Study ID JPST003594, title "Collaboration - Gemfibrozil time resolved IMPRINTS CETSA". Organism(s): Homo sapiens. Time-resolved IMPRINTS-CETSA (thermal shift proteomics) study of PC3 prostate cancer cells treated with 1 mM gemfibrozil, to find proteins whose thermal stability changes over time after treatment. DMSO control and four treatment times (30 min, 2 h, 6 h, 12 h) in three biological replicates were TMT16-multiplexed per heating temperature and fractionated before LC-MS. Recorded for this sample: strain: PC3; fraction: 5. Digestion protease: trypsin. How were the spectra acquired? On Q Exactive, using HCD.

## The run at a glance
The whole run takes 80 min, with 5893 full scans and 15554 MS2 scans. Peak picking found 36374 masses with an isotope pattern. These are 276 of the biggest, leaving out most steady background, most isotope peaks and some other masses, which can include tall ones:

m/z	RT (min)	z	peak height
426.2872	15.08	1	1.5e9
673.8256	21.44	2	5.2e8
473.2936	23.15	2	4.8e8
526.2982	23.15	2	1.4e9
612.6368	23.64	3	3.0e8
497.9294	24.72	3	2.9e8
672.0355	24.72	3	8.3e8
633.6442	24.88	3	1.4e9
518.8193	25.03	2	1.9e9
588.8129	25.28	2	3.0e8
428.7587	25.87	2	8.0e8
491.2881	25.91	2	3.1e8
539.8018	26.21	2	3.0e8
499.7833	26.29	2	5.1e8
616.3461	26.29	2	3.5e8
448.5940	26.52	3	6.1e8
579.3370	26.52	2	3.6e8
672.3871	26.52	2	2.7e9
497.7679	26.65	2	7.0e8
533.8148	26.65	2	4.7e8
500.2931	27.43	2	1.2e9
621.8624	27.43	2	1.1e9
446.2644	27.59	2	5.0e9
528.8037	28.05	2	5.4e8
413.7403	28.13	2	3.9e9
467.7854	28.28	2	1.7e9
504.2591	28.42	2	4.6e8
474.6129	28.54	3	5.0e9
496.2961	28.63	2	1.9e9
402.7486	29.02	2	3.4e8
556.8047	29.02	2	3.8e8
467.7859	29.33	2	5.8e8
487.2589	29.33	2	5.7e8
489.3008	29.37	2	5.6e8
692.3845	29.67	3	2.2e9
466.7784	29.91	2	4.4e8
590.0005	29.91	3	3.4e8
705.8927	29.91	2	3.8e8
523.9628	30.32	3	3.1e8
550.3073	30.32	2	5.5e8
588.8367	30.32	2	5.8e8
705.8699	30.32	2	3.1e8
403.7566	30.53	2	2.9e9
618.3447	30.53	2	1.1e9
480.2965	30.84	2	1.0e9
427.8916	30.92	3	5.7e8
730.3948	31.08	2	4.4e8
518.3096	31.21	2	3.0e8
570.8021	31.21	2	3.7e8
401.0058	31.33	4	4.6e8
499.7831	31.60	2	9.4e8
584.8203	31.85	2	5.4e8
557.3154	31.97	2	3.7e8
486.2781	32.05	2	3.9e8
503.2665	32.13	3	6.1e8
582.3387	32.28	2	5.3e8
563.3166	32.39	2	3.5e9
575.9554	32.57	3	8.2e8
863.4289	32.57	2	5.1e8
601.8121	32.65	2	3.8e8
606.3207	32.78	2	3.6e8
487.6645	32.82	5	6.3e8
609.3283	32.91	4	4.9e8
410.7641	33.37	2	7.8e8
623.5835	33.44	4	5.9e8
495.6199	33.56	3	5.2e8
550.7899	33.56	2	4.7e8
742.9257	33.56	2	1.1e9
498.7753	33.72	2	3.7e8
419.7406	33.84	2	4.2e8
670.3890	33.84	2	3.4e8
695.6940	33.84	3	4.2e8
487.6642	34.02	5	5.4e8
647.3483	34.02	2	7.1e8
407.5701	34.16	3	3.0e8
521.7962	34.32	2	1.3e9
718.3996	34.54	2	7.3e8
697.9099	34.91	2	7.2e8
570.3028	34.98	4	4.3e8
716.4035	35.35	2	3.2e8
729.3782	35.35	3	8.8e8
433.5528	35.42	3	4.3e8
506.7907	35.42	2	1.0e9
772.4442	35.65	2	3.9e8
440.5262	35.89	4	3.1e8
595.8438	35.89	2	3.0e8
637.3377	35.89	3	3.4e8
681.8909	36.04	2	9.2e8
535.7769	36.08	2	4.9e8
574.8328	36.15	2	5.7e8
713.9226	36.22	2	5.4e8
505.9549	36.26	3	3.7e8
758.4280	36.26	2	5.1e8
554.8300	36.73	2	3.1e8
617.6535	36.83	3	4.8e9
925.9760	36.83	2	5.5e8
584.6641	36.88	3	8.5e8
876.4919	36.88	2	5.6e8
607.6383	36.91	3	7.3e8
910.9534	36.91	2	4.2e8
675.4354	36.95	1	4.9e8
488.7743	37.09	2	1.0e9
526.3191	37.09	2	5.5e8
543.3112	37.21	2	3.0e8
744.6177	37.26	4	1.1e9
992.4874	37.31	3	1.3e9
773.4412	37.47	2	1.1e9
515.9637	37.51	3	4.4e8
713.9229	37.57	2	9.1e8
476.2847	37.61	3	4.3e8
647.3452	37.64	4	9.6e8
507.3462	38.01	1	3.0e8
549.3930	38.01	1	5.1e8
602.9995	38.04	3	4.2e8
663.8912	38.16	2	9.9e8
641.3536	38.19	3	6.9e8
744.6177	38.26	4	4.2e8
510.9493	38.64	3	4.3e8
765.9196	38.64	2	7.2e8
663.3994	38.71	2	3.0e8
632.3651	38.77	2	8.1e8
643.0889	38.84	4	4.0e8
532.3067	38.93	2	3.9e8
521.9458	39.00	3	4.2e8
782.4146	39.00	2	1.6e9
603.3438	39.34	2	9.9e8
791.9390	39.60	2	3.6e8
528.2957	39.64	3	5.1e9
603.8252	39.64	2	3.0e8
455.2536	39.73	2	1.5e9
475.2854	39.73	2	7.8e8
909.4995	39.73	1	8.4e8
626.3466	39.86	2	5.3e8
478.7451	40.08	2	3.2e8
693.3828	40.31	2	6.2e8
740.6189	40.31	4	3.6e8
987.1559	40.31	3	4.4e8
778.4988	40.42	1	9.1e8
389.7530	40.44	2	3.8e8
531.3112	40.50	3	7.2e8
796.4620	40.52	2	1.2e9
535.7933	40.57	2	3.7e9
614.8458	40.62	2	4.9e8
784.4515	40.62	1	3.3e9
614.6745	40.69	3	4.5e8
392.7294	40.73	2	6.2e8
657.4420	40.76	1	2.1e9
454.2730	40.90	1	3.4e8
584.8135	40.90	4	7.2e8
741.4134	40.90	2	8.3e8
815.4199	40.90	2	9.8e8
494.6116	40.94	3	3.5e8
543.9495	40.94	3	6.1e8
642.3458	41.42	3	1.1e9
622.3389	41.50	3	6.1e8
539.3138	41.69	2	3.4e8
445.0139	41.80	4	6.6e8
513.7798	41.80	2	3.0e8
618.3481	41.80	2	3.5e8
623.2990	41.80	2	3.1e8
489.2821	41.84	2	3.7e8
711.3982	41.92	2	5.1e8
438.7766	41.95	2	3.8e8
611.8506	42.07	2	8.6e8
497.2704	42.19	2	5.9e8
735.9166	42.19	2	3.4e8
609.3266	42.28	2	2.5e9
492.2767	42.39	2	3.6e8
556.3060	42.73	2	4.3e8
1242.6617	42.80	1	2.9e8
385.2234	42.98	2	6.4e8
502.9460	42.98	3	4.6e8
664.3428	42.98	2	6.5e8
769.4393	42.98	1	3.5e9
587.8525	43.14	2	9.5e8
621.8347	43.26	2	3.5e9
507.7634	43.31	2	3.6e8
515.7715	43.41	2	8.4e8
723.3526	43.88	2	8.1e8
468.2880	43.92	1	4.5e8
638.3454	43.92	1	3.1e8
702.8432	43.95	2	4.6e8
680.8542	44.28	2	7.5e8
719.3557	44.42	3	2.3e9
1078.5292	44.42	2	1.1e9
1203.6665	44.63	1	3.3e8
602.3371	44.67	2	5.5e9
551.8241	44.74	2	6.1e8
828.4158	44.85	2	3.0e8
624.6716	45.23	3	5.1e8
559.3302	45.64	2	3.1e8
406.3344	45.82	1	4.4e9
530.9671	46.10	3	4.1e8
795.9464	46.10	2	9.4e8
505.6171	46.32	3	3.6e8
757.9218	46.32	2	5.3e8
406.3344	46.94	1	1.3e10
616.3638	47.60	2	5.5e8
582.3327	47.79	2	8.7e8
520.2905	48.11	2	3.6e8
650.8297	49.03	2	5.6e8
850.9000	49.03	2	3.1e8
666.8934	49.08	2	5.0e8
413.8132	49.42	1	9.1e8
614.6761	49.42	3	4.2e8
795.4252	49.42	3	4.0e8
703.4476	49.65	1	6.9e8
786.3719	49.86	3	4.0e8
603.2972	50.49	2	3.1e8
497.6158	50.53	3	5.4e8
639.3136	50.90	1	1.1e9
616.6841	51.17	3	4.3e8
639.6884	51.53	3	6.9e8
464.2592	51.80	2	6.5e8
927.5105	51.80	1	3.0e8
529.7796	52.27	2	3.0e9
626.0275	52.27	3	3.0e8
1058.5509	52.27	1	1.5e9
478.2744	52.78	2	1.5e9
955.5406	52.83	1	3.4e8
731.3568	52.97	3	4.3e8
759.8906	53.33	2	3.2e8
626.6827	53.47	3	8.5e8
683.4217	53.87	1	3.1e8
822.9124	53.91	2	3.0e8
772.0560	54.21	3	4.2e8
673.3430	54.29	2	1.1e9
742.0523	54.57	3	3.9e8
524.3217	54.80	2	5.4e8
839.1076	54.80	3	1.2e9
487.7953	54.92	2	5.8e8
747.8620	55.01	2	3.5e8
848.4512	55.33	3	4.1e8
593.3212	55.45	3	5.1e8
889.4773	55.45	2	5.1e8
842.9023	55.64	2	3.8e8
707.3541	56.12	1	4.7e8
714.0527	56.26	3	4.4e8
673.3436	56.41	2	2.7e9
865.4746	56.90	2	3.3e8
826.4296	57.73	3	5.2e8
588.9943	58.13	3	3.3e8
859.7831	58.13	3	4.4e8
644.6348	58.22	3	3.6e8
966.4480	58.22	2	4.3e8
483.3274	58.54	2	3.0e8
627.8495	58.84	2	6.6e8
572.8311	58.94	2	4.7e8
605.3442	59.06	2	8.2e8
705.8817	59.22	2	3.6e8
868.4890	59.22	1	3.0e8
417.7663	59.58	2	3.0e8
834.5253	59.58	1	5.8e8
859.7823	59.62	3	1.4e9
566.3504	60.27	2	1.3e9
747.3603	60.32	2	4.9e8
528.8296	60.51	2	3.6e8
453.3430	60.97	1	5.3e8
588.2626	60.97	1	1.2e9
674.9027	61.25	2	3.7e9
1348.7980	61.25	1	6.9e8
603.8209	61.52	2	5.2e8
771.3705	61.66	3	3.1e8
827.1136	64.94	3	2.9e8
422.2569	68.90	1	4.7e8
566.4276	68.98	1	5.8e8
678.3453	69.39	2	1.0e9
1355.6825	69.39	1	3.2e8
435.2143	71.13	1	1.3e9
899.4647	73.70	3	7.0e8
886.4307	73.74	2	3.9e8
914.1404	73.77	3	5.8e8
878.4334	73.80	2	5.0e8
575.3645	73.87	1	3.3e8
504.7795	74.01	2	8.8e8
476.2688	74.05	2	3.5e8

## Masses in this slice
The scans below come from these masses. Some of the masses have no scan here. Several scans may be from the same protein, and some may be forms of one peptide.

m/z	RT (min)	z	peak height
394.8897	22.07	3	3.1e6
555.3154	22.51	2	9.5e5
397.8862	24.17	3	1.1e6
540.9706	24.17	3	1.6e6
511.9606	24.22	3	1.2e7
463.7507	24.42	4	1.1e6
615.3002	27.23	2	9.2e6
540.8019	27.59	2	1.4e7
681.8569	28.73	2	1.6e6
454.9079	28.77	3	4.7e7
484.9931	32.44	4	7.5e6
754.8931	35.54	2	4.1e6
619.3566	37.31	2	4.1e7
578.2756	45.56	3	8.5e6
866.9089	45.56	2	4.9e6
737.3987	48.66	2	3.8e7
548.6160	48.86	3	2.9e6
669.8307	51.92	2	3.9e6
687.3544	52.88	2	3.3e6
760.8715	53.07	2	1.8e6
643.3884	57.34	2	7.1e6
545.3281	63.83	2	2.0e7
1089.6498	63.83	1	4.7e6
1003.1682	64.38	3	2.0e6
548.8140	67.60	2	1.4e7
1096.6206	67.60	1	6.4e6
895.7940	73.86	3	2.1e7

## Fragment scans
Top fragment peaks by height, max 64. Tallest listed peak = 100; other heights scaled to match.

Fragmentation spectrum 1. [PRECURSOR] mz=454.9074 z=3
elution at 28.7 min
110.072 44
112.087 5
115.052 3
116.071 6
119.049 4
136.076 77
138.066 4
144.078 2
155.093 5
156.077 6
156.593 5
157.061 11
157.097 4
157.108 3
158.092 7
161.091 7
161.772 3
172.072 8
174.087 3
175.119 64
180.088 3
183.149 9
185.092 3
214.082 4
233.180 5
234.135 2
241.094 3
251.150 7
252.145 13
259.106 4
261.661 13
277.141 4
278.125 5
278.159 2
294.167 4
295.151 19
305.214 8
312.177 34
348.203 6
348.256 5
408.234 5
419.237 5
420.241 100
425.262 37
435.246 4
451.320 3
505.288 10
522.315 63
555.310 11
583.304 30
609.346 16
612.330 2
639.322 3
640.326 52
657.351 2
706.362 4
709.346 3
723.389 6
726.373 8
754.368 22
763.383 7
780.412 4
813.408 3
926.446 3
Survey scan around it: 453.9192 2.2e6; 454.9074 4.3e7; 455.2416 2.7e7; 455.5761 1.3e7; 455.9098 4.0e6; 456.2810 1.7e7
Assignment: [TMTpro]-DYGNSPLHR, probability 0.99
Source protein: Polypyrimidine tract-binding protein 1 (PTBP1, P26599)
Fragment matches: 110.072 [imm. H], 112.087 [imm. R-NH3], 136.076 [imm. Y], 144.078 [int. GN-CO], 156.593 [y2++], 157.097 [int. SP-CO], 157.108 [y1-H2O], 158.092 [y1-NH3], 172.072 [int. GN], 175.119 [y1], 185.092 [int. SP], 241.094 [int. GNS-H2O], 251.150 [int. LH], 259.106 [int. GNS], 261.661 [y4++], 294.167 [y2-H2O], 295.151 [y2-NH3], 305.214 [cleaved tag], 312.177 [y2], 348.203 [int. PLH], 408.234 [y3-NH3], 420.241 [b1], 425.262 [y3], 505.288 [y4-NH3], 522.315 [y4], 555.310 [a2], 583.304 [b2], 609.346 [y5], 612.330 [a3], 640.326 [b3], 706.362 [y6-NH3], 723.389 [y6], 726.373 [a4], 754.368 [b4], 763.383 [y7-NH3], 780.412 [y7], 926.446 [y8-NH3]

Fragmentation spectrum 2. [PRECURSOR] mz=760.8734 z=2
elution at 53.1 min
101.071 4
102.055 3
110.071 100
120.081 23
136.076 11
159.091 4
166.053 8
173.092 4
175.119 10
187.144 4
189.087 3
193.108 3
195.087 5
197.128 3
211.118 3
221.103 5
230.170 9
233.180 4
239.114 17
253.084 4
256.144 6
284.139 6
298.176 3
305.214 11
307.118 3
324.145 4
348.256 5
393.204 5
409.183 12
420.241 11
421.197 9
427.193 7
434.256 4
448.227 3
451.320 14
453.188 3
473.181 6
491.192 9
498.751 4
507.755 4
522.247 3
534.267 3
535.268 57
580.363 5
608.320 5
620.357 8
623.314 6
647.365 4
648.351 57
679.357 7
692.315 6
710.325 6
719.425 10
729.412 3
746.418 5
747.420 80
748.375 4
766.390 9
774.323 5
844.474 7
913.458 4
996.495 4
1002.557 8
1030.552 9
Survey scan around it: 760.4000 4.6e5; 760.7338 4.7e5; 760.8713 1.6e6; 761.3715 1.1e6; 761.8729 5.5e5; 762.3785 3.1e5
Assignment: [TMTpro]-DDIVPWHTSM[Oxidation], probability 0.99
Source protein: Palmitoyl-protein thioesterase ABHD10, mitochondrial (ABHD10, Q9NUJ1)
Fragment matches: 102.055 [y1-CH4SO], 110.071 [imm. H], 159.091 [imm. W], 166.053 [y1], 189.087 [y2-CH4SO], 197.128 [int. VP], 211.118 [int. HT-CO], 221.103 [int. HT-H2O], 239.114 [int. HT], 253.084 [y2], 256.144 [int. PW-CO], 284.139 [int. PW], 305.214 [cleaved tag], 324.145 [int. WH], 420.241 [b1], 421.197 [int. PWH], 427.193 [y4-CH4SO], 473.181 [y4-H2O], 491.192 [y4], 522.247 [int. PWHT], 535.268 [b2], 620.357 [a3], 648.351 [b3], 710.325 [y6-CH4SO], 719.425 [a4], 729.412 [b4-H2O], 747.420 [b4], 774.323 [y6], 844.474 [b5], 1002.557 [a6], 1030.552 [b6]

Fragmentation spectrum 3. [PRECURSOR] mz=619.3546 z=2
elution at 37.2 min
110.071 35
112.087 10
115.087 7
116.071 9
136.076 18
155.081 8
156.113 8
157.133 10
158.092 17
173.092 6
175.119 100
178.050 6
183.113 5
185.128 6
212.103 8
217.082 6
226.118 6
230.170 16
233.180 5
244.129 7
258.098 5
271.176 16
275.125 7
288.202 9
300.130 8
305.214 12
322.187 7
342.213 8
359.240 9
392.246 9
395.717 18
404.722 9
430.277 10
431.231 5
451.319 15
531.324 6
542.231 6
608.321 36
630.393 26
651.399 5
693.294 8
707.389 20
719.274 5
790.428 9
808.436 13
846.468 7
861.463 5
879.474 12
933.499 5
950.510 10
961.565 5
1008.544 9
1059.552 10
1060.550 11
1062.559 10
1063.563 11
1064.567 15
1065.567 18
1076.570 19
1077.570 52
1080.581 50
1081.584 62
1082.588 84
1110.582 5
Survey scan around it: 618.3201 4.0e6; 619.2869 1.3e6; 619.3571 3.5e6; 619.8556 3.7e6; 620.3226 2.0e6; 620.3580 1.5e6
Assignment: [TMTpro]-SSEVTAALR, probability 0.99
Source protein: Elongation factor 2 (EEF2, P13639)
Fragment matches: 112.087 [imm. R-NH3], 158.092 [y1-NH3], 175.119 [y1], 226.118 [int. TAA-H2O], 244.129 [int. TAA], 271.176 [y2-NH3], 288.202 [y2], 305.214 [cleaved tag], 342.213 [y3-NH3], 359.240 [y3], 392.246 [b1], 430.277 [y4], 531.324 [y5], 608.321 [b3], 630.393 [y6], 707.389 [b4], 790.428 [b5-H2O], 808.436 [b5], 846.468 [y8], 861.463 [b6-H2O], 879.474 [b6], 950.510 [b7]

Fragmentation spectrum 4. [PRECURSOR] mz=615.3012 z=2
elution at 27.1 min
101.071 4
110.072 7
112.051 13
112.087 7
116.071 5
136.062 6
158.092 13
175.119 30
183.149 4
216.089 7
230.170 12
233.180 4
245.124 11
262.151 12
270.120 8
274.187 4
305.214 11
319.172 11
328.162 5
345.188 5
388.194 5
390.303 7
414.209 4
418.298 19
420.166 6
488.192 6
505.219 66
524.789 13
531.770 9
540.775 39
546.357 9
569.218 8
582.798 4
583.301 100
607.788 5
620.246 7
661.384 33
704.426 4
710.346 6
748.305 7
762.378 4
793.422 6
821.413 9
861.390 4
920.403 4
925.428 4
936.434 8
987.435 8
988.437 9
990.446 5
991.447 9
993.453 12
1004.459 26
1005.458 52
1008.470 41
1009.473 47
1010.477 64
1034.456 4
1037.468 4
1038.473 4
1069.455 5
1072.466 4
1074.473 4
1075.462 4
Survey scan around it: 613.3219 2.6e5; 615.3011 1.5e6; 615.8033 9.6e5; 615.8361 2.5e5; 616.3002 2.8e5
Assignment: [TMTpro]-LQDC[Carbamidomethyl]M[Oxidation]SR, probability 0.90
Source protein: Exosome complex component RRP43 (EXOSC8, Q96B26)
Fragment matches: 101.071 [imm. Q], 112.087 [imm. R-NH3], 158.092 [y1-NH3], 175.119 [y1], 245.124 [y2-NH3], 262.151 [y2], 305.214 [cleaved tag], 345.188 [y3-CH4SO], 390.303 [a1], 418.298 [b1], 505.219 [y4-CH4SO], 546.357 [b2], 569.218 [y4], 583.301 [precursor-CH4SO++], 620.246 [y5-CH4SO], 661.384 [b3], 748.305 [y6-CH4SO], 793.422 [a4], 821.413 [b4], 1037.468 [b6-H2O], 1038.473 [b6-H2O isotope]

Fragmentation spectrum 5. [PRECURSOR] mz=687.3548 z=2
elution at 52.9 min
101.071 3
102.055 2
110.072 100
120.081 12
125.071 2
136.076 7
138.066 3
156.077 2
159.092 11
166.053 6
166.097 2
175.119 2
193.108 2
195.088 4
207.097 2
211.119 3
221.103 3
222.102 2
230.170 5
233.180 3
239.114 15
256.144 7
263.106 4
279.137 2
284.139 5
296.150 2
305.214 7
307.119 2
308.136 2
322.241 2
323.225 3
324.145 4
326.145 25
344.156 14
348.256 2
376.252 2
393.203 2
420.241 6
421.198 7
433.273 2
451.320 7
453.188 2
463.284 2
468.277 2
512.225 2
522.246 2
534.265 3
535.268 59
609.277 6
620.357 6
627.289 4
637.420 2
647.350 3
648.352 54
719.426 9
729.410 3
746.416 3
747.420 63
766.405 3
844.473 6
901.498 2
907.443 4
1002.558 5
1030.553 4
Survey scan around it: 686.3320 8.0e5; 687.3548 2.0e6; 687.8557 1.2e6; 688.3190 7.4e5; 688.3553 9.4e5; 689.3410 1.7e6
Compared with scan 2, this peptide measures about 147.04 Da lighter. Shared peaks include scan 2's b1, b2, b3, b4, b5 and b6. Moved by the same mass: that scan's y4 to 344.156 (y3 here), y6 to 627.289 (y5 here).
Assignment: [TMTpro]-DDIVPWHTS, probability 0.99
Source protein: Palmitoyl-protein thioesterase ABHD10, mitochondrial (ABHD10, Q9NUJ1)
Fragment matches: 110.072 [imm. H], 159.092 [imm. W], 207.097 [y2], 211.119 [int. HT-CO], 221.103 [int. HT-H2O], 239.114 [int. HT], 256.144 [int. PW-CO], 284.139 [int. PW], 296.150 [int. WH-CO], 305.214 [cleaved tag], 324.145 [int. WH], 326.145 [y3-H2O], 344.156 [y3], 420.241 [b1], 421.198 [int. PWH], 512.225 [y4-H2O], 522.246 [int. PWHT], 535.268 [b2], 609.277 [y5-H2O], 620.357 [a3], 627.289 [y5], 648.352 [b3], 719.426 [a4], 729.410 [b4-H2O], 747.420 [b4], 844.473 [b5], 1002.558 [a6], 1030.553 [b6]

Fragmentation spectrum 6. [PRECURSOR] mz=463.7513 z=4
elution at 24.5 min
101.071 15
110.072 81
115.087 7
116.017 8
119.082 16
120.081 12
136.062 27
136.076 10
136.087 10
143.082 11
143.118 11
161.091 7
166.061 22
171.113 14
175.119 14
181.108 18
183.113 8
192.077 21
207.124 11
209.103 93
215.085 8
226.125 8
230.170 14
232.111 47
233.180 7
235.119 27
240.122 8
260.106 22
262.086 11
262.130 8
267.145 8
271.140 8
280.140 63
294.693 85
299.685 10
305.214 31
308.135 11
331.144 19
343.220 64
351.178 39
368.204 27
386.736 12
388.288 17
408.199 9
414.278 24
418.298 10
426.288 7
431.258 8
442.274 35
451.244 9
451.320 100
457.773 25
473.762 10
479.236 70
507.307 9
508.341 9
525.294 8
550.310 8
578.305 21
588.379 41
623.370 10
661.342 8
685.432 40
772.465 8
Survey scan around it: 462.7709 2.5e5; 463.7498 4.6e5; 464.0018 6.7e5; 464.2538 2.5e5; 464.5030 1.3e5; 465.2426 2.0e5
Assignment: AHAAQVTC[Carbamidomethyl]VAASPHK[TMTpro], probability 0.99
Source protein: Methylosome protein WDR77 (WDR77, Q9BQA1)
Fragment matches: 101.071 [imm. Q], 110.072 [imm. H], 115.087 [int. AA-CO], 143.082 [int. AA], 143.118 [int. VA-CO], 171.113 [int. VA], 181.108 [a2], 207.124 [int. PH-CO], 209.103 [b2], 232.111 [int. C[Carbamidomethyl]V-CO], 235.119 [int. PH], 240.122 [b5++], 260.106 [int. C[Carbamidomethyl]V], 262.086 [int. TC[Carbamidomethyl]], 262.130 [b3-H2O], 271.140 [int. AAQ], 280.140 [b3], 294.693 [y2++], 305.214 [cleaved tag], 331.144 [int. C[Carbamidomethyl]VA], 343.220 [y3++], 351.178 [b4], 386.736 [y4++], 408.199 [int. HAAQ], 451.244 [a5], 451.320 [y1], 457.773 [y6++], 479.236 [b5], 507.307 [y7++], 550.310 [a6], 578.305 [b6], 588.379 [y2], 661.342 [b7-H2O], 685.432 [y3], 772.465 [y4]

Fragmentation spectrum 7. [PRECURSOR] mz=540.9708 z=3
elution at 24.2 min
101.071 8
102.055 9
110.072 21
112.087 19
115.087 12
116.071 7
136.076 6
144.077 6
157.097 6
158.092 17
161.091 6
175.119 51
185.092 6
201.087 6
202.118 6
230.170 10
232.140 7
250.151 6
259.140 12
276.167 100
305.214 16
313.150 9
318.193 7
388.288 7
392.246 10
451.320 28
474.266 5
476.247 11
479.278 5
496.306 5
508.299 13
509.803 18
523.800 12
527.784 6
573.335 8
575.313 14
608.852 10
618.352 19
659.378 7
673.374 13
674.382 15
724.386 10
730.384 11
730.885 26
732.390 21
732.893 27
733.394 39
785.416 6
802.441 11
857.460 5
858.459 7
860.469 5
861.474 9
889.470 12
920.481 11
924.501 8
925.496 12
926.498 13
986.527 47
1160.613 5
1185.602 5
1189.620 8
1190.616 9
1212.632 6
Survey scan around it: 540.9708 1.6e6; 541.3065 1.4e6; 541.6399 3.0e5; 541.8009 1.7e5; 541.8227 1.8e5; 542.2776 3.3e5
Assignment: [TMTpro]-SSRPSQVVAETR, probability 0.99
Source protein: Elongation factor 2 (EEF2, P13639)
Fragment matches: 101.071 [imm. Q], 102.055 [imm. E], 112.087 [imm. R-NH3], 157.097 [int. PS-CO], 158.092 [y1-NH3], 175.119 [y1], 185.092 [int. PS], 201.087 [int. AE], 259.140 [y2-NH3], 276.167 [y2], 305.214 [cleaved tag], 313.150 [int. PSQ], 318.193 [b3++], 392.246 [b1], 474.266 [b6++], 476.247 [y4], 479.278 [b2], 523.800 [b7++], 573.335 [b8++], 575.313 [y5], 608.852 [b9++], 618.352 [b3-NH3], 673.374 [b10++], 674.382 [y6], 785.416 [y7-NH3], 802.441 [y7], 889.470 [y8], 986.527 [y9], 1212.632 [y11-NH3]

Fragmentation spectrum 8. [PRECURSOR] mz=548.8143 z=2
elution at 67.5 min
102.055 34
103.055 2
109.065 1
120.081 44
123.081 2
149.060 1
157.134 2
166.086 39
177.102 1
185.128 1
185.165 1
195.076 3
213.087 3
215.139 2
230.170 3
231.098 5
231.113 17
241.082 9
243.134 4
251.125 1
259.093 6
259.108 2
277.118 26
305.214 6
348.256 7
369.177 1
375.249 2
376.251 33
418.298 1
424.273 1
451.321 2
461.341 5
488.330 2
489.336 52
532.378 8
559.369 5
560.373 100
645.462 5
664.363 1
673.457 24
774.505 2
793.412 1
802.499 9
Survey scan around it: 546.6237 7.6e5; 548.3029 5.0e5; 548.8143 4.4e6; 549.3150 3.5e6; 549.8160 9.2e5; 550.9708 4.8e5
Assignment: [TMTpro]-ALAIEEF, probability 0.98
Source protein: Palmitoyl-protein thioesterase ABHD10, mitochondrial (ABHD10, Q9NUJ1)
Fragment matches: 102.055 [imm. E], 120.081 [imm. F], 157.134 [int. LA-CO], 166.086 [y1], 185.128 [int. LA], 215.139 [int. IE-CO], 231.098 [int. EE-CO], 241.082 [int. EE-H2O], 243.134 [int. IE], 259.093 [int. EE], 277.118 [y2-H2O], 305.214 [cleaved tag], 348.256 [a1], 376.251 [b1], 461.341 [a2], 489.336 [b2], 532.378 [a3], 560.373 [b3], 645.462 [a4], 673.457 [b4], 774.505 [a5], 802.499 [b5]

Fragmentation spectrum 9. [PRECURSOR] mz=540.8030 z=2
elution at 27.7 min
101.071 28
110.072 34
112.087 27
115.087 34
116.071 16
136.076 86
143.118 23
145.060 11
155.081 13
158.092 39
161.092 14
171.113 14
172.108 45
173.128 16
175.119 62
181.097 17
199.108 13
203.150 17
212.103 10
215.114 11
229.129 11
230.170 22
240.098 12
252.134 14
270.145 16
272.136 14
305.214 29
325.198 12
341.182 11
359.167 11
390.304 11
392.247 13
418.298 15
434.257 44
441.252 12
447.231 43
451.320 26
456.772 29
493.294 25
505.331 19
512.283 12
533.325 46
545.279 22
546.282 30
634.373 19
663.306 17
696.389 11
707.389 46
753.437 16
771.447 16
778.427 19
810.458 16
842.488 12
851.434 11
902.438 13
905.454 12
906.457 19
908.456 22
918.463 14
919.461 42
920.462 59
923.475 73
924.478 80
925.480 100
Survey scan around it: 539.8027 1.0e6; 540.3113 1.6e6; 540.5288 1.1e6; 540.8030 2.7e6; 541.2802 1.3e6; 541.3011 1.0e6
Assignment: [TMTpro]-LSEASGGR, probability 0.95
Source protein: Zinc finger CCCH domain-containing protein 15 (ZC3H15, Q8WU90)
Fragment matches: 112.087 [imm. R-NH3], 158.092 [y1-NH3], 175.119 [y1], 215.114 [y2-NH3], 272.136 [y3-NH3], 305.214 [cleaved tag], 359.167 [y4-NH3], 390.304 [a1], 418.298 [b1], 447.231 [y5], 505.331 [b2], 634.373 [b3], 663.306 [y7]

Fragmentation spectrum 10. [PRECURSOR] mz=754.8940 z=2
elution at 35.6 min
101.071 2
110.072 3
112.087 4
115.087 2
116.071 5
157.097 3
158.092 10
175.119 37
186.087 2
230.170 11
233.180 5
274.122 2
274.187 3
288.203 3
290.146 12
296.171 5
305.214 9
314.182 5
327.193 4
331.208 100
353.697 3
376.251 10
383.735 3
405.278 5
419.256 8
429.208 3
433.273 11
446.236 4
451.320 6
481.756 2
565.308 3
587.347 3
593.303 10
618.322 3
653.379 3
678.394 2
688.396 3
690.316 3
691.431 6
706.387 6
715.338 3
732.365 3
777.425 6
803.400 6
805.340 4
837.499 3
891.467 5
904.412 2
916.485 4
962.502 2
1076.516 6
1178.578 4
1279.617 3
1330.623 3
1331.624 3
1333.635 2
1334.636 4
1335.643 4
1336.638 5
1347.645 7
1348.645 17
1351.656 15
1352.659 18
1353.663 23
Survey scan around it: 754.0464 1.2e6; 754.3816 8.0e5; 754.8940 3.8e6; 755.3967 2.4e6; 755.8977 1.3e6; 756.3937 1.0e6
Assignment: [TMTpro]-QC[Carbamidomethyl]LANATDGVR, probability 0.99
Source protein: Probable aminopeptidase NPEPL1 (NPEPL1, Q8NDH3)
Fragment matches: 101.071 [imm. Q], 112.087 [imm. R-NH3], 157.097 [int. GV], 158.092 [y1-NH3], 175.119 [y1], 186.087 [int. AN], 274.122 [int. C[Carbamidomethyl]L], 274.187 [y2], 305.214 [cleaved tag], 314.182 [y3-NH3], 331.208 [y3], 405.278 [a1], 429.208 [y4-NH3], 433.273 [b1], 446.236 [y4], 565.308 [a2], 593.303 [b2], 618.322 [y6], 678.394 [a3], 706.387 [b3], 715.338 [y7-NH3], 732.365 [y7], 777.425 [b4], 803.400 [y8], 891.467 [b5], 916.485 [y9], 962.502 [b6], 1076.516 [y10], 1178.578 [b8]

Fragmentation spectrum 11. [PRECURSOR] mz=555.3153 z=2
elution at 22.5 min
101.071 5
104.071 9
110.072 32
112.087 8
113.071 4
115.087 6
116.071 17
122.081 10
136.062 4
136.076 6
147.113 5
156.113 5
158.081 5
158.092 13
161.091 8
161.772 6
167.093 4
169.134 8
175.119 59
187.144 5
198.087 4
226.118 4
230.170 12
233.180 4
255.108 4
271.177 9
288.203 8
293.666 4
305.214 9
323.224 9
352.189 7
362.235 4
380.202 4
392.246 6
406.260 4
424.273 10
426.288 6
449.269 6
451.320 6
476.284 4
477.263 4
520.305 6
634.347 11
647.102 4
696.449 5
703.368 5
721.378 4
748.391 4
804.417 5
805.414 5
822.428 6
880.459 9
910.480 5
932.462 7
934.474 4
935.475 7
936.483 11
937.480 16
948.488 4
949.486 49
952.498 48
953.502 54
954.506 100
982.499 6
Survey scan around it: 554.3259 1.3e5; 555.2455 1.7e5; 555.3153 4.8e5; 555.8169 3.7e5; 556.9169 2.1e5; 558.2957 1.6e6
Assignment: [TMTpro]-QSNSTLR, probability 0.60
Fragment matches: 101.071 [imm. Q], 112.087 [imm. R-NH3], 158.092 [y1-NH3], 175.119 [y1], 271.177 [y2-NH3], 288.203 [y2], 305.214 [cleaved tag], 476.284 [y4], 520.305 [b2], 634.347 [b3], 703.368 [b4-H2O], 721.378 [b4], 804.417 [b5-H2O], 822.428 [b5]

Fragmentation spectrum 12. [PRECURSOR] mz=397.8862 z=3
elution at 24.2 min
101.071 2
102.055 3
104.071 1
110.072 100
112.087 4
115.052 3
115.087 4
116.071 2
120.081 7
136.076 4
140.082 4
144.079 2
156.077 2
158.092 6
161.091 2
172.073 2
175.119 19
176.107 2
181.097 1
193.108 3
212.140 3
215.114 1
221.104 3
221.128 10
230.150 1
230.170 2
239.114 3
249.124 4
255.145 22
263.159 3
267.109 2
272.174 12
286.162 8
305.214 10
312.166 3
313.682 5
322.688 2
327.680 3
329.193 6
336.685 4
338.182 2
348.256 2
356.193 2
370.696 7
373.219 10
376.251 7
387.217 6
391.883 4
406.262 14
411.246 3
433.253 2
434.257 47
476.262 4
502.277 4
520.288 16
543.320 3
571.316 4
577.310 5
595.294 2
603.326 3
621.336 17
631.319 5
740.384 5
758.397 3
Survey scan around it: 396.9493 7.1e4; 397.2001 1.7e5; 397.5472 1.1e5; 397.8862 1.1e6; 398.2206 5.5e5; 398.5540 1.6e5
Assignment: [TMTpro]-EHTFTPR, probability 0.99
Source protein: Nck-associated protein 1 (NCKAP1, Q9Y2A7)
Fragment matches: 102.055 [imm. E], 110.072 [imm. H], 112.087 [imm. R-NH3], 120.081 [imm. F], 158.092 [y1-NH3], 175.119 [y1], 221.104 [int. HT-H2O], 221.128 [int. TF-CO], 239.114 [int. HT], 249.124 [int. TF], 255.145 [y2-NH3], 272.174 [y2], 286.162 [b2++], 305.214 [cleaved tag], 327.680 [b3-H2O++], 336.685 [b3++], 356.193 [y3-NH3], 370.696 [y6-H2O++], 373.219 [y3], 391.883 [precursor-H2O+++], 406.262 [a1], 434.257 [b1], 502.277 [y4-H2O], 520.288 [y4], 543.320 [a2], 571.316 [b2], 603.326 [y5-H2O], 621.336 [y5], 740.384 [y6-H2O], 758.397 [y6]

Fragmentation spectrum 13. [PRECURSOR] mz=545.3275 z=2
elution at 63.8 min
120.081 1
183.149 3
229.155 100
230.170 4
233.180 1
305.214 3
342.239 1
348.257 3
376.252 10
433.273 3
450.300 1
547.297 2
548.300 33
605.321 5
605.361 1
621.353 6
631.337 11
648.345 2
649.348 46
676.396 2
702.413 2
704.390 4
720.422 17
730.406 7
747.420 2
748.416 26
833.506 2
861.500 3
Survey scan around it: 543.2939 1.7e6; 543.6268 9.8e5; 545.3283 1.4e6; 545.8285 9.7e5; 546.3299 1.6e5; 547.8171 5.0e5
Assignment: [TMTpro]-AGDTVIPL, probability 0.99
Source protein: Alcohol dehydrogenase class-3 (ADH5, P11766)
Fragment matches: 229.155 [y2], 305.214 [cleaved tag], 342.239 [y3], 348.257 [a1], 376.252 [b1], 433.273 [b2], 548.300 [b3], 621.353 [a4], 631.337 [b4-H2O], 649.348 [b4], 720.422 [a5], 730.406 [b5-H2O], 748.416 [b5], 833.506 [a6], 861.500 [b6]

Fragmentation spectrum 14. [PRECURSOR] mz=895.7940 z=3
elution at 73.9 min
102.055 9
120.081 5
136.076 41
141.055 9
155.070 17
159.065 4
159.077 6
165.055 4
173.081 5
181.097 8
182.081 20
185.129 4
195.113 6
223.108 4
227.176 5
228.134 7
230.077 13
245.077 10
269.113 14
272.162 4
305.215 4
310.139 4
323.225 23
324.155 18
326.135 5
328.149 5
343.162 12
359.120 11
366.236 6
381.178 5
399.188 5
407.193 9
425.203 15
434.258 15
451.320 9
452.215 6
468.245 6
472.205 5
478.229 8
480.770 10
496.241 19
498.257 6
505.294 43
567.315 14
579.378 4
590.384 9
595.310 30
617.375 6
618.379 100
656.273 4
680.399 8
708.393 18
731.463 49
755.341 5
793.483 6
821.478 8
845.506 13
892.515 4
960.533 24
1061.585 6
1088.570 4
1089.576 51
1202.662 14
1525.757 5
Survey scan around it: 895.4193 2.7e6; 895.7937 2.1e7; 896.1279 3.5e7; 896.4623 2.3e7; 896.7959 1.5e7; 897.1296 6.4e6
Assignment: [TMTpro]-EAILNDEIYC[Carbamidomethyl]PPETAVLLASY, probability 0.99
Source protein: Radixin (RDX, P35241)
Fragment matches: 102.055 [imm. E], 136.076 [imm. Y], 159.077 [int. AS], 182.081 [y1], 185.129 [int. AI], 195.113 [int. PP], 227.176 [int. IL], 228.134 [int. LN], 230.077 [int. ND], 245.077 [int. DE], 269.113 [y2], 272.162 [int. TAV], 305.215 [cleaved tag], 310.139 [int. PET-H2O], 324.155 [int. PPE], 328.149 [int. PET], 343.162 [int. LND], 359.120 [int. NDE], 399.188 [int. PETA], 425.203 [int. PPET], 434.258 [b1], 472.205 [int. LNDE], 496.241 [int. PPETA], 498.257 [int. PETAV], 505.294 [b2], 590.384 [a3], 595.310 [int. PPETAV], 618.379 [b3], 731.463 [b4], 845.506 [b5], 960.533 [b6], 1061.585 [a7], 1089.576 [b7], 1202.662 [b8], 1525.757 [b10]

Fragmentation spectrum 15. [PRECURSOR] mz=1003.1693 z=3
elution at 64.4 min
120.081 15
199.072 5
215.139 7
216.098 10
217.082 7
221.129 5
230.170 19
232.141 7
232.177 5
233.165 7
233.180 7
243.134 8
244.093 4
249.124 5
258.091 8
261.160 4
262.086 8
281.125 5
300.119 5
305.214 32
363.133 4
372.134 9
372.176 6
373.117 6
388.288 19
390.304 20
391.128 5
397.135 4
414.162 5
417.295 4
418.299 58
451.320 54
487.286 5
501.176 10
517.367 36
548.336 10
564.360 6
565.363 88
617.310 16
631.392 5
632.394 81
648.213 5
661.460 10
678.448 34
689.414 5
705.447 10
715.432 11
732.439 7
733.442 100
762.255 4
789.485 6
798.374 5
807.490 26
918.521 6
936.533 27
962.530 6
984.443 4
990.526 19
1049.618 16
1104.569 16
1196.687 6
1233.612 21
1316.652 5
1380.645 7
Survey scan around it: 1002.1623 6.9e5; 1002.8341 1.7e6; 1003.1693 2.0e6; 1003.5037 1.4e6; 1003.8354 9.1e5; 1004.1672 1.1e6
Assignment: [TMTpro]-IVDTPC[Carbamidomethyl]NEM[Oxidation]NTDTFLEEINK[TMTpro], probability 0.99
Source protein: Probable aminopeptidase NPEPL1 (NPEPL1, Q8NDH3)
Fragment matches: 120.081 [imm. F], 199.072 [int. DT-H2O], 215.139 [int. LE-CO], 216.098 [int. NT], 217.082 [int. DT], 221.129 [int. TF-CO], 233.165 [int. FL-CO], 243.134 [int. LE], 244.093 [int. NE], 249.124 [int. TF], 258.091 [int. PC[Carbamidomethyl]], 261.160 [int. FL], 262.086 [int. M[Oxidation]N], 305.214 [cleaved tag], 363.133 [int. M[Oxidation]NT], 372.134 [int. PC[Carbamidomethyl]N], 372.176 [int. LEE], 373.117 [int. NEM[Oxidation]-H2O], 390.304 [a1], 391.128 [int. NEM[Oxidation]], 418.299 [b1], 451.320 [y1], 501.176 [int. PC[Carbamidomethyl]NE], 517.367 [b2], 548.336 [y2-NH3], 565.363 [y2], 632.394 [b3], 648.213 [int. PC[Carbamidomethyl]NEM[Oxidation]], 678.448 [y3], 705.447 [a4], 715.432 [b4-H2O], 733.442 [b4], 762.255 [int. PC[Carbamidomethyl]NEM[Oxidation]N], 789.485 [y4-H2O], 807.490 [y4], 918.521 [y5-H2O], 936.533 [y5], 962.530 [a6], 990.526 [b6], 1049.618 [y6], 1104.569 [b7], 1196.687 [y7], 1233.612 [b8], 1316.652 [b9-CH4SO], 1380.645 [b9]

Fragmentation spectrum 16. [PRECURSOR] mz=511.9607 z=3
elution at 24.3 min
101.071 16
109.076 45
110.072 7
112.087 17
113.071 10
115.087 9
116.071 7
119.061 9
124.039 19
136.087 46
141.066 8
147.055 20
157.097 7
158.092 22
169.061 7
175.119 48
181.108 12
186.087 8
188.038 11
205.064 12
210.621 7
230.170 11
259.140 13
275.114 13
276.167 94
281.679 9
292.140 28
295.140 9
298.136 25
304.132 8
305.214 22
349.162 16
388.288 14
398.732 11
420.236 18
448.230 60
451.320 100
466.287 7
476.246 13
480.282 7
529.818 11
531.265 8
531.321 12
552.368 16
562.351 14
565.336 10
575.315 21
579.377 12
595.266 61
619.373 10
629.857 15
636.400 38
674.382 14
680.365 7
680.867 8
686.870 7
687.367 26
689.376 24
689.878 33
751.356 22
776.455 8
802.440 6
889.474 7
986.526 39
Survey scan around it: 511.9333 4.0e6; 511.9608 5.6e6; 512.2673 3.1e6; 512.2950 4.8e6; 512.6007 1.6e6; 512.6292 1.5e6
Compared with scan 7, this peptide measures about 87.03 Da lighter. The peaks in common include that scan's y1, y2, y4, y5, y6, y7, y8 and y9. Shifted by that mass, divided by the ion's charge: scan 7's b7++ to 480.282 (b6++ here), b8++ to 529.818 (b7++ here), b9++ to 565.336 (b8++ here), b10++ to 629.857 (b9++ here).
Assignment: [TMTpro]-SRPSQVVAETR, probability 0.99
Source protein: Elongation factor 2 (EEF2, P13639)
Fragment matches: 101.071 [imm. Q], 112.087 [imm. R-NH3], 158.092 [y1-NH3], 175.119 [y1], 259.140 [y2-NH3], 276.167 [y2], 305.214 [cleaved tag], 476.246 [y4], 480.282 [b6++], 529.818 [b7++], 531.321 [b2-NH3], 565.336 [b8++], 575.315 [y5], 629.857 [b9++], 674.382 [y6], 802.440 [y7], 889.474 [y8], 986.526 [y9]

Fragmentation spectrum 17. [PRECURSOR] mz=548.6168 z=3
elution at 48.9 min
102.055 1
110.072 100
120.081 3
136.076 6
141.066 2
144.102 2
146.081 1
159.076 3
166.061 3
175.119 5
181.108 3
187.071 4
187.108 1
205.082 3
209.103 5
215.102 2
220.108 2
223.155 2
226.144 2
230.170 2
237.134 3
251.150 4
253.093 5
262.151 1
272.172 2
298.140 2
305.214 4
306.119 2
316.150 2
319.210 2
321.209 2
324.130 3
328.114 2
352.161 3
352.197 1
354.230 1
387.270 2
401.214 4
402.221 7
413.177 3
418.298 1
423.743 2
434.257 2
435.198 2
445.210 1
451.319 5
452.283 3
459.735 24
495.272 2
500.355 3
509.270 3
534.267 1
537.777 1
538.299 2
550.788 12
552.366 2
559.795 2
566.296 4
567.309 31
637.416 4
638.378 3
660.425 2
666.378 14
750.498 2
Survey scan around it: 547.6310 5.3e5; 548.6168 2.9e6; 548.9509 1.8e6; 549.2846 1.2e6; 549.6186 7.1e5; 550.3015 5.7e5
Assignment: [TMTpro]-FDVHDVTLHADA, probability 0.99
Source protein: Elongation factor 2 (EEF2, P13639)
Fragment matches: 110.072 [imm. H], 120.081 [imm. F], 181.108 [int. HA-CO], 187.071 [y2-H2O], 187.108 [int. DV-CO], 205.082 [y2], 209.103 [int. HA], 215.102 [int. DV], 223.155 [int. LH-CO], 237.134 [int. VH], 251.150 [int. LH], 253.093 [int. HD], 298.140 [int. DVT-H2O], 305.214 [cleaved tag], 316.150 [int. DVT], 324.130 [int. HAD], 352.161 [int. DVH], 352.197 [int. TLH], 402.221 [b4++], 413.177 [y4], 452.283 [b1], 459.735 [b5++], 509.270 [b6++], 550.788 [b7-H2O++], 559.795 [b7++], 567.309 [b2], 638.378 [a3], 666.378 [b3]

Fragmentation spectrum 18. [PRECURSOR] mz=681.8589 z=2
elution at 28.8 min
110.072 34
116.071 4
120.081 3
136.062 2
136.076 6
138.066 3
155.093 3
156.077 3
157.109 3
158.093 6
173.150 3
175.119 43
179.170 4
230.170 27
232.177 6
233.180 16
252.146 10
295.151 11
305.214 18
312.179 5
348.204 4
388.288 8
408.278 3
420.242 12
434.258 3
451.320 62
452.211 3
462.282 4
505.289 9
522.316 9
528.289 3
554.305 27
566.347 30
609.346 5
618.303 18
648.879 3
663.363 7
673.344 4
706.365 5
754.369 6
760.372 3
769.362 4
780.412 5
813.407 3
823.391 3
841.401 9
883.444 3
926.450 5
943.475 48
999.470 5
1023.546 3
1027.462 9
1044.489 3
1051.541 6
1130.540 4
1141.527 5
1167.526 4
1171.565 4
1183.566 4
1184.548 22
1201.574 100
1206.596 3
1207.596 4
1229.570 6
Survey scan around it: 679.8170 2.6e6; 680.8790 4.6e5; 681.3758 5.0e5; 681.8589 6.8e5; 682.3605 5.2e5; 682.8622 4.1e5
Same neutral mass as scan 1, at another charge and at about the same time. Shared peaks include that scan's b1, b4, y1, y2, y4, y5 and y7.
Assignment: [TMTpro]-DYGNSPLHR, probability 0.99
Source protein: Polypyrimidine tract-binding protein 1 (PTBP1, P26599)
Fragment matches: 110.072 [imm. H], 136.076 [imm. Y], 157.109 [y1-H2O], 158.093 [y1-NH3], 175.119 [y1], 295.151 [y2-NH3], 305.214 [cleaved tag], 312.179 [y2], 348.204 [int. PLH], 420.242 [b1], 505.289 [y4-NH3], 522.316 [y4], 609.346 [y5], 673.344 [precursor-NH3++], 706.365 [y6-NH3], 754.369 [b4], 780.412 [y7], 813.407 [a5], 823.391 [b5-H2O], 841.401 [b5], 926.450 [y8-NH3], 943.475 [y8], 1023.546 [a7], 1051.541 [b7], 1171.565 [b8-NH3]

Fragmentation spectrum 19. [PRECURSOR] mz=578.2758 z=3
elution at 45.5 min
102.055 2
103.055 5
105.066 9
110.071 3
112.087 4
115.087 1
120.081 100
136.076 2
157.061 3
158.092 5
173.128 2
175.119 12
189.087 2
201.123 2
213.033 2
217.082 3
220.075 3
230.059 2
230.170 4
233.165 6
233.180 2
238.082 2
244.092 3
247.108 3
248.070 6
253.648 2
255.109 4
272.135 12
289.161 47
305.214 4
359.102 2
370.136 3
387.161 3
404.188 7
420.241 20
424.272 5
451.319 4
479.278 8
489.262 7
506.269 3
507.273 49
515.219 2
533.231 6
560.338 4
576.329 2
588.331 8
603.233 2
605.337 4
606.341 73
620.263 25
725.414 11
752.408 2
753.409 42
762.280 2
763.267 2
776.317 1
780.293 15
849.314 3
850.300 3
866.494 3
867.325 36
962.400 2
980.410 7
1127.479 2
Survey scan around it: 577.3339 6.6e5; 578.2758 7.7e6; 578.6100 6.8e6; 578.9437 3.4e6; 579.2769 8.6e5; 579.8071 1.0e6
Assignment: [TMTpro]-DSVFLSC[Carbamidomethyl]SEDNR, probability 0.99
Source protein: Methylosome protein WDR77 (WDR77, Q9BQA1)
Fragment matches: 102.055 [imm. E], 112.087 [imm. R-NH3], 120.081 [imm. F], 158.092 [y1-NH3], 173.128 [int. LS-CO], 175.119 [y1], 189.087 [int. SE-CO], 201.123 [int. LS], 217.082 [int. SE], 220.075 [int. SC[Carbamidomethyl]-CO], 230.059 [int. SC[Carbamidomethyl]-H2O], 248.070 [int. SC[Carbamidomethyl]], 272.135 [y2-NH3], 289.161 [y2], 305.214 [cleaved tag], 387.161 [y3-NH3], 404.188 [y3], 420.241 [b1], 479.278 [a2], 489.262 [b2-H2O], 507.273 [b2], 515.219 [y4-H2O], 533.231 [y4], 588.331 [b3-H2O], 603.233 [y5-NH3], 606.341 [b3], 620.263 [y5], 725.414 [a4], 753.409 [b4], 762.280 [y6-H2O], 763.267 [y6-NH3], 780.293 [y6], 849.314 [y7-H2O], 850.300 [y7-NH3], 866.494 [b5], 867.325 [y7], 962.400 [y8-H2O], 980.410 [y8], 1127.479 [y9]

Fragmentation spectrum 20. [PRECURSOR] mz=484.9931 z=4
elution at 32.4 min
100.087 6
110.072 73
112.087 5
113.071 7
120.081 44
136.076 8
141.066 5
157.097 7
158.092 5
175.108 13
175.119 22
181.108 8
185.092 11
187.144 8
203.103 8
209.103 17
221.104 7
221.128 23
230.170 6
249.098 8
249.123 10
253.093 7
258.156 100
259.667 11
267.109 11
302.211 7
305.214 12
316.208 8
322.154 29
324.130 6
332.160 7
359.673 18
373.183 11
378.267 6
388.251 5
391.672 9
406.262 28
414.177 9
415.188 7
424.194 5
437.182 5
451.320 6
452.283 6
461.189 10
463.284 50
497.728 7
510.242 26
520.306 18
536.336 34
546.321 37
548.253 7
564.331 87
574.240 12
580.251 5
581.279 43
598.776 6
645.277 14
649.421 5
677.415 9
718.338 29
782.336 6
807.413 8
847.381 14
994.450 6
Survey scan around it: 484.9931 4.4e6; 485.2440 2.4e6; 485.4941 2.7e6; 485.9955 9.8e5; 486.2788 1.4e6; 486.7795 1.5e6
Assignment: [TMTpro]-TGTITTFEHAHN[Deamidated]M[Oxidation]R, probability 0.99
Source protein: Elongation factor 2 (EEF2, P13639)
Fragment matches: 110.072 [imm. H], 112.087 [imm. R-NH3], 120.081 [imm. F], 158.092 [y1-NH3], 175.108 [int. TT-CO], 175.119 [y1], 181.108 [int. HA-CO], 185.092 [int. TT-H2O], 203.103 [int. TT], 209.103 [int. HA], 221.128 [int. TF-CO], 249.098 [int. EH-H2O], 249.123 [int. TF], 253.093 [int. HN[Deamidated]], 258.156 [y2-CH4SO], 267.109 [int. EH], 305.214 [cleaved tag], 322.154 [y2], 324.130 [int. AHN[Deamidated]], 359.673 [y6-CH4SO++], 373.183 [y3-CH4SO], 378.267 [a1], 391.672 [y6++], 406.262 [b1], 414.177 [int. FEH], 437.182 [y3], 461.189 [int. HAHN[Deamidated]], 463.284 [b2], 510.242 [y4-CH4SO], 536.336 [a3], 546.321 [b3-H2O], 548.253 [y9-CH4SO++], 564.331 [b3], 574.240 [y4], 580.251 [y9++], 581.279 [y5-CH4SO], 645.277 [y5], 649.421 [a4], 677.415 [b4], 718.338 [y6-CH4SO], 782.336 [y6], 847.381 [y7-CH4SO], 994.450 [y8-CH4SO]

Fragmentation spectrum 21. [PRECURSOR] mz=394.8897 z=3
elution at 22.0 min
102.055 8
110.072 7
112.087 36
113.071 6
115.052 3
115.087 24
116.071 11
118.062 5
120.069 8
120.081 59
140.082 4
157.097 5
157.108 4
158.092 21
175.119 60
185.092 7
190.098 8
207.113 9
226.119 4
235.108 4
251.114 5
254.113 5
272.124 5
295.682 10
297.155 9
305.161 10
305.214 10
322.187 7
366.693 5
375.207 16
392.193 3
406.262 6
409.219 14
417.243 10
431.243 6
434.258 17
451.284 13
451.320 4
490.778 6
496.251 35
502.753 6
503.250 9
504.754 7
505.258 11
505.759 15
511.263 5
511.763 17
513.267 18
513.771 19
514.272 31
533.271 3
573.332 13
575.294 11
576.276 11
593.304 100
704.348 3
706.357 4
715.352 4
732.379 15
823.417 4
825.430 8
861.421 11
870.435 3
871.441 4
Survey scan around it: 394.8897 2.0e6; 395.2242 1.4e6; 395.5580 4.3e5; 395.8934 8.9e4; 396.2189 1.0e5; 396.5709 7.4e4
Assignment: [TMTpro]-ERPSSFR, probability 0.99
Source protein: Arginine/serine-rich protein PNISR (PNISR, Q8TF01)
Fragment matches: 102.055 [imm. E], 112.087 [imm. R-NH3], 120.081 [imm. F], 157.097 [int. PS-CO], 157.108 [y1-H2O], 158.092 [y1-NH3], 175.119 [y1], 185.092 [int. PS], 207.113 [int. SF-CO], 235.108 [int. SF], 254.113 [int. PSS-H2O], 272.124 [int. PSS], 295.682 [b2++], 297.155 [y5++], 305.161 [y2-NH3], 305.214 [cleaved tag], 322.187 [y2], 366.693 [y6-NH3++], 375.207 [y6++], 392.193 [y3-NH3], 406.262 [a1], 409.219 [y3], 431.243 [b5++], 434.258 [b1], 496.251 [y4], 573.332 [b2-NH3], 575.294 [y5-H2O], 576.276 [y5-NH3], 593.304 [y5], 732.379 [y6-NH3]

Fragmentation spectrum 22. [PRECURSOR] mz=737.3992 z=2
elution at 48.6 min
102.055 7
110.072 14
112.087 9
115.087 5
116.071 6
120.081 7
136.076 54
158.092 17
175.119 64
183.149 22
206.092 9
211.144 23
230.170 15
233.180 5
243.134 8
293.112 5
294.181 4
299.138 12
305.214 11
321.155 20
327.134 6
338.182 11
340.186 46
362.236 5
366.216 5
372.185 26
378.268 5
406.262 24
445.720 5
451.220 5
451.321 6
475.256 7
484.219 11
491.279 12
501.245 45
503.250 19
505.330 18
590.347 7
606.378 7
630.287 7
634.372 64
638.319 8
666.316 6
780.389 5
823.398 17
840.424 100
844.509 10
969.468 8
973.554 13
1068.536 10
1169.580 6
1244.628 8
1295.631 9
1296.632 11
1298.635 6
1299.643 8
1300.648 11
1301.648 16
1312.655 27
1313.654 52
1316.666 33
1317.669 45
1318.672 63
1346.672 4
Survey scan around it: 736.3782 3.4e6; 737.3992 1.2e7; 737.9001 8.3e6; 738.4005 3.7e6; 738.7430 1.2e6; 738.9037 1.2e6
Assignment: [TMTpro]-TVEPLEYYR, probability 0.99
Source protein: Exosome complex component RRP43 (EXOSC8, Q96B26)
Fragment matches: 102.055 [imm. E], 112.087 [imm. R-NH3], 136.076 [imm. Y], 158.092 [y1-NH3], 175.119 [y1], 183.149 [int. PL-CO], 211.144 [int. PL], 243.134 [int. LE], 293.112 [int. EY], 299.138 [int. YY-CO], 305.214 [cleaved tag], 321.155 [y2-NH3], 327.134 [int. YY], 338.182 [y2], 340.186 [int. EPL], 372.185 [y5++], 378.268 [a1], 406.262 [b1], 484.219 [y3-NH3], 501.245 [y3], 503.250 [int. PLEY], 505.330 [b2], 606.378 [a3], 630.287 [y4], 634.372 [b3], 666.316 [int. PLEYY], 823.398 [y6-NH3], 840.424 [y6], 844.509 [b5], 969.468 [y7], 973.554 [b6], 1068.536 [y8]

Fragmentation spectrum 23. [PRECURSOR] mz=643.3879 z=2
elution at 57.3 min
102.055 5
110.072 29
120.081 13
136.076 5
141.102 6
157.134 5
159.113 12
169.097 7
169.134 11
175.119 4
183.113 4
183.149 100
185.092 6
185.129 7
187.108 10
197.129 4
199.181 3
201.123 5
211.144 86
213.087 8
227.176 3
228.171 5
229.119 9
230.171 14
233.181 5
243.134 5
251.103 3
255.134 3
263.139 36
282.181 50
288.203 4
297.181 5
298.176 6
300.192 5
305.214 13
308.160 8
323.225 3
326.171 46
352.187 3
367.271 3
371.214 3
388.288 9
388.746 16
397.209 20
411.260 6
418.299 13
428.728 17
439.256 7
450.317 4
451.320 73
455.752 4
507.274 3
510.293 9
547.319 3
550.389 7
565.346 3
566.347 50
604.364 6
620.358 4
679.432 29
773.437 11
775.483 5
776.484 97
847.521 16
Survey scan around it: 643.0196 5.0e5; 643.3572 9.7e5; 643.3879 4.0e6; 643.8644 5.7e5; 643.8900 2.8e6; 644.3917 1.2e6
Assignment: IDPLAPLDK[TMTpro], probability 0.99
Source protein: Alcohol dehydrogenase class-3 (ADH5, P11766)
Fragment matches: 201.123 [a2], 229.119 [b2], 282.181 [int. PLA], 298.176 [a3], 305.214 [cleaved tag], 308.160 [b3-H2O], 326.171 [b3], 388.746 [y4++], 397.209 [int. DPLA], 411.260 [a4], 439.256 [b4], 451.320 [y1], 510.293 [b5], 566.347 [y2], 679.432 [y3], 776.484 [y4], 847.521 [y5]

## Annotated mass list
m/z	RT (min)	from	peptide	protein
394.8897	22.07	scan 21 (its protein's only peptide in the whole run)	[TMTpro]-ERPSSFR	PNISR (rests on one peptide)
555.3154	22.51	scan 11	[TMTpro]-QSNSTLR (uncertain)	-
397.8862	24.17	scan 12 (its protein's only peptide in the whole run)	[TMTpro]-EHTFTPR	NCKAP1 (rests on one peptide)
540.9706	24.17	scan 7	[TMTpro]-SSRPSQVVAETR	EEF2
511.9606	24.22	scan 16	[TMTpro]-SRPSQVVAETR	EEF2
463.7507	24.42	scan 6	AHAAQVTC[Carbamidomethyl]VAASPHK[TMTpro]	WDR77
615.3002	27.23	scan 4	[TMTpro]-LQDC[Carbamidomethyl]M[Oxidation]SR	EXOSC8
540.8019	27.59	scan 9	[TMTpro]-LSEASGGR	ZC3H15
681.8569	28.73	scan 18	[TMTpro]-DYGNSPLHR	PTBP1
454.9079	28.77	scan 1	[TMTpro]-DYGNSPLHR	PTBP1
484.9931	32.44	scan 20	[TMTpro]-TGTITTFEHAHN[Deamidated]M[Oxidation]R	EEF2
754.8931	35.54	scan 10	[TMTpro]-QC[Carbamidomethyl]LANATDGVR	NPEPL1
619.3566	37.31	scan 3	[TMTpro]-SSEVTAALR	EEF2
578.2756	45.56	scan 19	[TMTpro]-DSVFLSC[Carbamidomethyl]SEDNR	WDR77
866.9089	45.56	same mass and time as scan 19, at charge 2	[TMTpro]-DSVFLSC[Carbamidomethyl]SEDNR	WDR77
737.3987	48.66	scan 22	[TMTpro]-TVEPLEYYR	EXOSC8
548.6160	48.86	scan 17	[TMTpro]-FDVHDVTLHADA	EEF2
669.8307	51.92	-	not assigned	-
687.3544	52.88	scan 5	[TMTpro]-DDIVPWHTS	ABHD10
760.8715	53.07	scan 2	[TMTpro]-DDIVPWHTSM[Oxidation]	ABHD10
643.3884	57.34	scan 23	IDPLAPLDK[TMTpro]	ADH5
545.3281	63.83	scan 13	[TMTpro]-AGDTVIPL	ADH5
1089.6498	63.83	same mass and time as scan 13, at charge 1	[TMTpro]-AGDTVIPL	ADH5
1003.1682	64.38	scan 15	[TMTpro]-IVDTPC[Carbamidomethyl]NEM[Oxidation]NTDTFLEEINK[TMTpro]	NPEPL1
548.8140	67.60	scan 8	[TMTpro]-ALAIEEF	ABHD10
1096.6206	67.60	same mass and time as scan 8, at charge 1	[TMTpro]-ALAIEEF	ABHD10
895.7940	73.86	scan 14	[TMTpro]-EAILNDEIYC[Carbamidomethyl]PPETAVLLASY	RDX

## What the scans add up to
- Scans 2, 5 and 8: 3 peptides of Palmitoyl-protein thioesterase ABHD10, mitochondrial (ABHD10, Q9NUJ1). These scans cover residues 93-99 and 249-258 of its 306 residues.
- Scans 3, 7, 16, 17 and 20: 5 peptides of Elongation factor 2 (EEF2, P13639). These scans cover residues 112-120, 482-495, 702-713 and 828-839 of its 858 residues.
- Scans 4 and 22: 2 peptides of Exosome complex component RRP43 (EXOSC8, Q96B26). These scans cover residues 7-15 and 248-254 of its 276 residues.
- Scans 6 and 19: 2 peptides of Methylosome protein WDR77 (WDR77, Q9BQA1). These scans cover residues 165-191 of its 342 residues.
- Scans 10 and 15: 2 peptides of Probable aminopeptidase NPEPL1 (NPEPL1, Q8NDH3). These scans cover residues 169-179 and 184-203 of its 523 residues.
- Scans 13 and 23: 2 peptides of Alcohol dehydrogenase class-3 (ADH5, P11766). These scans cover residues 85-92 and 160-168 of its 374 residues.